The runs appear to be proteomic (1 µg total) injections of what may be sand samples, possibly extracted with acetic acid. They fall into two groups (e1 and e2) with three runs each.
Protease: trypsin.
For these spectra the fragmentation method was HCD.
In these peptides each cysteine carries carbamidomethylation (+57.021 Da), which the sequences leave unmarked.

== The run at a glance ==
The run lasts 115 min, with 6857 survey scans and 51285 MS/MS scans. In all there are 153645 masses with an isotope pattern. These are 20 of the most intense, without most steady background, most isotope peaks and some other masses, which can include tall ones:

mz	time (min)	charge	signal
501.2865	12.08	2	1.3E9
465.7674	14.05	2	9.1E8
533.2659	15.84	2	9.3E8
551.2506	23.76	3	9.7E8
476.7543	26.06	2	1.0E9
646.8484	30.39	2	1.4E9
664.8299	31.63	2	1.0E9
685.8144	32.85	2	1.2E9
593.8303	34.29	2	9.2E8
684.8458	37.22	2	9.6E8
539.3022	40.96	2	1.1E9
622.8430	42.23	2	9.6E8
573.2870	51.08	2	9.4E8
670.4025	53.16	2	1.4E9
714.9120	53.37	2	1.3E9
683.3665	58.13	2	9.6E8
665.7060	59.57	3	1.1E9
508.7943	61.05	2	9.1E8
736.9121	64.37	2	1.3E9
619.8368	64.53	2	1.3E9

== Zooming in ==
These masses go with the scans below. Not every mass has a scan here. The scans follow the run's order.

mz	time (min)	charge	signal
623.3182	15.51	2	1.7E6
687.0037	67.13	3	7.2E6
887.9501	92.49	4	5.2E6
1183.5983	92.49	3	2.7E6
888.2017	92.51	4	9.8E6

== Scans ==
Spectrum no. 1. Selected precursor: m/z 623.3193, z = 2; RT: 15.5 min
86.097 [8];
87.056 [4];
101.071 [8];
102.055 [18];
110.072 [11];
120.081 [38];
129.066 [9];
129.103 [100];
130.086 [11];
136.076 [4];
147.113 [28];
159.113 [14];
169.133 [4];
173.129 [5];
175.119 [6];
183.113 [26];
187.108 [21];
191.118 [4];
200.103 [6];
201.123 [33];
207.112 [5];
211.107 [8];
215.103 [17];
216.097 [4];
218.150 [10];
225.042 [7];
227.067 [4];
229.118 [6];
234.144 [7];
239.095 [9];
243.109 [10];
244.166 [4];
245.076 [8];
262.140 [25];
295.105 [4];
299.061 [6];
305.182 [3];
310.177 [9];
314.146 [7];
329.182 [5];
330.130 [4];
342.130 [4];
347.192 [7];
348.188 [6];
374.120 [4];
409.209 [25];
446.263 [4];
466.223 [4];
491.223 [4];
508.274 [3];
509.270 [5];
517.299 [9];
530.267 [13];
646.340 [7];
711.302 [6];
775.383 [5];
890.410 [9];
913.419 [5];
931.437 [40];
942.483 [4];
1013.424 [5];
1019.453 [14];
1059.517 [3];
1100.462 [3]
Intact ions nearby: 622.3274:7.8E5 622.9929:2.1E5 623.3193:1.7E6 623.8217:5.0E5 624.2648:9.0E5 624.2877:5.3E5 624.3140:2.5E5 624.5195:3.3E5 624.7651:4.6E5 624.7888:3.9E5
Ion assignments: y1 +K = 147.113, y4 +SGG = 348.188, y9 = 931.437, y9^2+ = 466.223, y10^2+ +K = 530.267, b2 +SV = 187.108, y1-H2O = 129.103, y1-NH3 = 130.086, y9-H2O = 913.419, a2 = 159.113, internal PED = 342.130, L/I immonium = 86.097, E immonium = 102.055
Suggested sequence: SVKPEDLESGGK [high]
Likely interfering peptide: EVEDEEAVEAK (2+), giving y2 = 218.150, b2 = 229.118, y3 = 347.192, y4 = 446.263, y5 = 517.299, y6 = 646.340, y7 = 775.383, y8 = 890.410, y9 = 1019.453

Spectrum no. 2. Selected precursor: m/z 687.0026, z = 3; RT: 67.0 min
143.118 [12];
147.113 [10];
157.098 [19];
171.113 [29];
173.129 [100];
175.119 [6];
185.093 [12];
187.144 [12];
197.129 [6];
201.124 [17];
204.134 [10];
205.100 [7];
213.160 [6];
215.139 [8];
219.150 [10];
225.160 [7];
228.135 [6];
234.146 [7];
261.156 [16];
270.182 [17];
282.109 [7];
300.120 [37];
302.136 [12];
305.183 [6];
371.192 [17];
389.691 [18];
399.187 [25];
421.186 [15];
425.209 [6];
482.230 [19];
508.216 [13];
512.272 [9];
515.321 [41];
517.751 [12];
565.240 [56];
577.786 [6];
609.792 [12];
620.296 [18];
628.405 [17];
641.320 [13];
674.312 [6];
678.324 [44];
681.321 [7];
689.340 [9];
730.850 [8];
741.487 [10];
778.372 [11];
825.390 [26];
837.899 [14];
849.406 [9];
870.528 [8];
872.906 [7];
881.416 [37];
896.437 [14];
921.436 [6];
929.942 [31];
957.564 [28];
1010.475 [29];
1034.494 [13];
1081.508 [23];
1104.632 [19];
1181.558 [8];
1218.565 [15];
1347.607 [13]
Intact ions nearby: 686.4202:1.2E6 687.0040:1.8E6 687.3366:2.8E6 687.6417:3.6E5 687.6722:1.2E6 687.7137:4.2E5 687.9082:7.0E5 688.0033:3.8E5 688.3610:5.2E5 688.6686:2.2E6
Ion assignments: y1 +K = 147.113, y2 +G = 204.134, y3 +G = 261.156, y4 +C = 421.186, y5 +S = 508.216, y6 +G = 565.240, y7 +L = 678.324, y8 +F = 825.390, y9 +A = 896.437, y10 +N = 1010.475, y11 +A = 1081.508, y12 +H = 1218.565, y12^2+ = 609.792, y13 +E = 1347.607, y13^2+ = 674.312, y14^2+ +I = 730.850, y16^2+ +DV = 837.899, y17^2+ +S = 881.416, y18^2+ +P = 929.942, y18^3+ = 620.296, b2 +SI = 201.124, y17-NH3^2+ = 872.906, y18-NH3^2+ = 921.436, b5-H2O = 482.230, a2 = 173.129, a3 = 270.182, p-NH3^3+ = 681.321, internal LG-CO = 143.118, internal PS-CO = 157.098, internal LG = 171.113, internal PS = 185.093, internal VI = 213.160, internal PSD-H2O = 282.109, internal PSD = 300.120, internal SDV = 302.136, internal PSDV = 399.187, internal PSDVI = 512.272
Suggested sequence: SIPSDVIEHANAFLGSCGGK [very high]

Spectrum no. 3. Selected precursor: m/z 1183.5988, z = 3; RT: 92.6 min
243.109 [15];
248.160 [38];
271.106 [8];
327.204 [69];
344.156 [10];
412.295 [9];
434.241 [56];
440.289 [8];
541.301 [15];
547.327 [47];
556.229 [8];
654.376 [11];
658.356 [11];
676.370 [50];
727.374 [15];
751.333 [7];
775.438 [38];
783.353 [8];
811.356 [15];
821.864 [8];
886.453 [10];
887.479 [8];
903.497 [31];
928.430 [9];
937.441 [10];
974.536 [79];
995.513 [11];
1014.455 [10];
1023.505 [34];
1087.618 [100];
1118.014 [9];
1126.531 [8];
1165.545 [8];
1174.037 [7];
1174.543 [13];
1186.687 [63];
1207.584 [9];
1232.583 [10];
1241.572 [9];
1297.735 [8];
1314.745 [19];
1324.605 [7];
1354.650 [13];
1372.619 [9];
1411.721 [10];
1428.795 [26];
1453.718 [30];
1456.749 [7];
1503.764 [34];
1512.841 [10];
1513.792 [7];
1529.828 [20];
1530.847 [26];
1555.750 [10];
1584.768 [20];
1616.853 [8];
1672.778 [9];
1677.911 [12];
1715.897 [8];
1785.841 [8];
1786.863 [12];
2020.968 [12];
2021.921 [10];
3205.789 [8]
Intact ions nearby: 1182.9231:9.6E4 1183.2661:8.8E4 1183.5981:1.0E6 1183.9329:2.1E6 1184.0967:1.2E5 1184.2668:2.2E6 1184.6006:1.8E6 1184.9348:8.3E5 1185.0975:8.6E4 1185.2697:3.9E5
Ion assignments: y2 +TK = 248.160, y3 +W = 434.241, y4 +L = 547.327, y5 +E = 676.370, y6 +V = 775.438, y7 +Q = 903.497, y8 +A = 974.536, y9 +L = 1087.618, y10 +V = 1186.687, y11 +Q = 1314.745, y12 +N = 1428.795, y13 +T = 1529.828, b3 +LVN = 327.204, b4 +L = 440.289, b9 = 886.453, b10 +H = 1023.505, b12 +PS = 1207.584, b13 +F = 1354.650, b14 +V = 1453.718, b14^2+ = 727.374, b15 +M = 1584.768, b17 +SN = 1785.841, b21^2+ = 1118.014, y5-H2O = 658.356, y11-NH3 = 1297.735, b18-NH3^2+ = 928.430, a4 = 412.295, a10 = 995.513, internal NQ = 243.109, internal TNQ = 344.156
Suggested sequence: LVNLGCATGHPSFVMSNSFTNQVLAQVELWTK [very high]

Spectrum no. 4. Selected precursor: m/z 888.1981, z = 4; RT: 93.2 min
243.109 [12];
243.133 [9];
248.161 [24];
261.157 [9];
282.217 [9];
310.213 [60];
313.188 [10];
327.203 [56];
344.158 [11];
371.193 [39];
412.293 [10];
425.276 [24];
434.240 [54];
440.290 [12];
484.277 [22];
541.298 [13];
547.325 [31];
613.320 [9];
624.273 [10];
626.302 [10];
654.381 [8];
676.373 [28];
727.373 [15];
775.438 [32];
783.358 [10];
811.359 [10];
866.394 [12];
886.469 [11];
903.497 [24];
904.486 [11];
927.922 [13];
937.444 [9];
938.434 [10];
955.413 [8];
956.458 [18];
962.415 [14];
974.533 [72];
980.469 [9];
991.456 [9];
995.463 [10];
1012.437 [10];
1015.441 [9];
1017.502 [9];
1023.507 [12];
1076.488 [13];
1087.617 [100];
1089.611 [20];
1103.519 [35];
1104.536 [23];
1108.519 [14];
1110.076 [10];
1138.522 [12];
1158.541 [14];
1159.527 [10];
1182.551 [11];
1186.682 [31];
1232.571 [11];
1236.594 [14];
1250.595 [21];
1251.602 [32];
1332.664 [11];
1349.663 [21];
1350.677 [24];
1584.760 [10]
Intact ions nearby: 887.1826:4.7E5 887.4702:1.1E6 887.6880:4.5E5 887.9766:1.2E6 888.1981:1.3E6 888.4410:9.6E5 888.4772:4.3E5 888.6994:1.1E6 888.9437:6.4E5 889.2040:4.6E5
Relative to scan 3, the neutral mass is about 0.99 Da heavier. Recurring here: that scan's y3, y4, y5, y6, y7, y8, y9 and y10.
Ion assignments: y2 +TK = 248.161, y3 +W = 434.240, y4 +L = 547.325, y5 +E = 676.373, y6 +V = 775.438, y7 +Q = 903.497, y8 +A = 974.533, y9 +L = 1087.617, y10 +V = 1186.682, y23^2+ = 1332.664, b3 +LVN = 327.203, b4 +L = 440.290, b10 = 1023.507, b14^2+ = 727.373, b15 +M = 1584.760, b18^2+ +SN(+0.98)S = 937.444, b22^2+ = 1182.551, y7-NH3 = 886.469, a4 = 412.293, internal NQ = 243.109, internal EL = 243.133, internal LAQ = 313.188, internal TNQ = 344.158
Suggested sequence: LVNLGCATGHPSFVMSN(+0.98)SFTNQVLAQVELWTK [low]; or LVNLGCATGHPSFVMSNSFTN(+0.98)QVLAQVELWTK [very low]; or LVNLGCATGHPSFVMSNSFTNQVLAQVELWTK at M+1 [very low]; or LVNLGCATGHPSFVMSNSFTNQ(+0.98)VLAQVELWTK [very low]

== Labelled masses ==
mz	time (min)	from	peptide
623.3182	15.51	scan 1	SVKPEDLESGGK
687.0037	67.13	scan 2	SIPSDVIEHANAFLGSCGGK
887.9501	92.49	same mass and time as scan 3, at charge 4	LVNLGCATGHPSFVMSNSFTNQVLAQVELWTK
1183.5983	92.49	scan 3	LVNLGCATGHPSFVMSNSFTNQVLAQVELWTK
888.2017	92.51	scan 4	LVNLGCATGHPSFVMSN(+0.98)SFTNQVLAQVELWTK (modification uncertain)